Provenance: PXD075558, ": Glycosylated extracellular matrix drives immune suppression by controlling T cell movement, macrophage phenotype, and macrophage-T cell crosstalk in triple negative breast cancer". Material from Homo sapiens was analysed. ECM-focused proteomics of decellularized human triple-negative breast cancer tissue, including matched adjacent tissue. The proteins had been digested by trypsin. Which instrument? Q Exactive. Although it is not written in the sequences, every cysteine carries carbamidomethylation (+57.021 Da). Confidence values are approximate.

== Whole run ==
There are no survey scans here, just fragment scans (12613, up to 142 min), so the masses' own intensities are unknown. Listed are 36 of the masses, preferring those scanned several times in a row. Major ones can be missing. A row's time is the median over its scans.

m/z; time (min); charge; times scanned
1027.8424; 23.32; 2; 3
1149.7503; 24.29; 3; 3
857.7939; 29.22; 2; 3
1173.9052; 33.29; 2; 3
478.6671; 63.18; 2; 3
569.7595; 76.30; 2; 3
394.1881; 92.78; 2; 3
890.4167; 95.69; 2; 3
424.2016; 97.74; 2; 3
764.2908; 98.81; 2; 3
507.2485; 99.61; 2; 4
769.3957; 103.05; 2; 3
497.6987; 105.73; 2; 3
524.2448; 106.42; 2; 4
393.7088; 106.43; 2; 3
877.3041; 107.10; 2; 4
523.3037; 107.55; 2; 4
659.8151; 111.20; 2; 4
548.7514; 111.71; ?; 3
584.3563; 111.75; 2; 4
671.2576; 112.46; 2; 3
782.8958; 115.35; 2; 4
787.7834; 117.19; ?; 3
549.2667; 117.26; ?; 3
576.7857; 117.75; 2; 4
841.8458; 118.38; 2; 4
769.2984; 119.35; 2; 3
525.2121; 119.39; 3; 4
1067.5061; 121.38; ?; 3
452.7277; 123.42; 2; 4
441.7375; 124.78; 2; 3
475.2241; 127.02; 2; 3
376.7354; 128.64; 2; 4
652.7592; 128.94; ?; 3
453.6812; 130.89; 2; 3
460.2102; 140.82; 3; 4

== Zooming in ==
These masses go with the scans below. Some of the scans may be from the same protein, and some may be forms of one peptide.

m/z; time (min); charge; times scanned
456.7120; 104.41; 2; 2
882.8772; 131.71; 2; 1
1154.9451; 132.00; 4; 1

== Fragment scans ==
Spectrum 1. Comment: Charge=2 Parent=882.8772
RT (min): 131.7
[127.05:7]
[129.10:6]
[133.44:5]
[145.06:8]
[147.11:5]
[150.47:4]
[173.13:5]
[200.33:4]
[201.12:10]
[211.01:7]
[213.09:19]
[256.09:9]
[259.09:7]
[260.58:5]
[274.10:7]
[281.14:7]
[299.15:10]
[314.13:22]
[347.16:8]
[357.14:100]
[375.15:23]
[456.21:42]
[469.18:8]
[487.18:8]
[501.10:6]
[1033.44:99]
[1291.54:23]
Assignment: [Carbamyl]-TETVEEPMEEEEAAK (confidence 0.40)
Source protein: Endoplasmin (HSP90B1, P14625), if the peptide is right
Identified fragments: 129.10 -> y1-H2O, 145.06 -> b1, 147.11 -> y1, 201.12 -> y2-NH3, 256.09 -> b2-H2O, 259.09 -> int(EE), 274.10 -> b2, 347.16 -> a3, 357.14 -> b3-H2O, 375.15 -> b3, 456.21 -> b4-H2O, 487.18 -> int(EEPM), 1033.44 -> y9, 1291.54 -> y11

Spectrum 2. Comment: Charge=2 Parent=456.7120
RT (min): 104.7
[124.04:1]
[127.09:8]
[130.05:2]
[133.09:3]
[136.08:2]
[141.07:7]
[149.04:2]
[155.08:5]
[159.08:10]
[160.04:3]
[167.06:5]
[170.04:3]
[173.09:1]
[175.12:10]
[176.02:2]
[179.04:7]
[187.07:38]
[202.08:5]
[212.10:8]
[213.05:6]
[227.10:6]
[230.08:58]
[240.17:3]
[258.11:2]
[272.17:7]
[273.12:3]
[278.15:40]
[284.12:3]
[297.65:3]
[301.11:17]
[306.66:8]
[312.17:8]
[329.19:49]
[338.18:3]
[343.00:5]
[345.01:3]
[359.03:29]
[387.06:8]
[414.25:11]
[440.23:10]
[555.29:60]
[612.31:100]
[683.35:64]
Assignment: GDQGP[Oxidation]P[Oxidation]GPR (confidence 0.90)
Source protein: Collagen alpha-1(XVII) chain (COL17A1, Q9UMD9)
Identified fragments: 127.09 -> int(GP-CO), 155.08 -> int(GP), 175.12 -> y1, 227.10 -> int(P[Oxidation]P[Oxidation]), 272.17 -> y2, 273.12 -> a3, 278.15 -> y5++, 284.12 -> int(GP[Oxidation]P[Oxidation]), 301.11 -> b3, 306.66 -> y6++, 312.17 -> y3-NH3, 329.19 -> y3, 555.29 -> y5, 612.31 -> y6

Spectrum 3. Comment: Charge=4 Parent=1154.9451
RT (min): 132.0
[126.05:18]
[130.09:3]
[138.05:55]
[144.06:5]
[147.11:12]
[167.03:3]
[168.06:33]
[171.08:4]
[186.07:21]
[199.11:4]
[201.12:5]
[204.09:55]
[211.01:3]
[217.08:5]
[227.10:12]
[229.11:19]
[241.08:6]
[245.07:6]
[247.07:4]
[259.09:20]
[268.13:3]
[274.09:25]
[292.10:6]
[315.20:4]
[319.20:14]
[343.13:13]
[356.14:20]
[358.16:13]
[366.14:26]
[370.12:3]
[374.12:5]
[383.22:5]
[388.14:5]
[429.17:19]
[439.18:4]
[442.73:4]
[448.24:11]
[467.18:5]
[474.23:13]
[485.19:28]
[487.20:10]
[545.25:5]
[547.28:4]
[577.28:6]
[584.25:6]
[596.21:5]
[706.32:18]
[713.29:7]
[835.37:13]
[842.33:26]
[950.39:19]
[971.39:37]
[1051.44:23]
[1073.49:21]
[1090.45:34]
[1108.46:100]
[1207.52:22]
Assignment: VEEEPEEEPEETAEDTTEDTEQDEDEEMDVGTDEEEETAK (confidence 0.90)
Source protein: Endoplasmin (HSP90B1, P14625)
Identified fragments: 130.09 -> y1-NH3, 147.11 -> y1, 199.11 -> int(EP-CO), 201.12 -> a2, 217.08 -> int(DT), 227.10 -> int(EP), 229.11 -> b2, 241.08 -> int(EE-H2O), 245.07 -> int(ED), 247.07 -> int(MD), 259.09 -> int(EE), 319.20 -> y3, 356.14 -> int(EEP), 358.16 -> b3, 374.12 -> int(EDE), 448.24 -> y4, 467.18 -> y8-NH3++, 487.20 -> b4, 577.28 -> y5, 584.25 -> b5, 706.32 -> y6, 713.29 -> b6, 835.37 -> y7, 842.33 -> b7, 950.39 -> y8, 971.39 -> b8, 1051.44 -> y9, 1090.45 -> y10-H2O, 1108.46 -> y10, 1207.52 -> y11

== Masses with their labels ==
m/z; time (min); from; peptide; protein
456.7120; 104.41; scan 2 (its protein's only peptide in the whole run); GDQGP[Oxidation]P[Oxidation]GPR; COL17A1 (rests on one peptide)
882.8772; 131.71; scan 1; [Carbamyl]-TETVEEPMEEEEAAK (only a guess); HSP90B1, if the peptide is right
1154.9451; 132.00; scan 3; VEEEPEEEPEETAEDTTEDTEQDEDEEMDVGTDEEEETAK; HSP90B1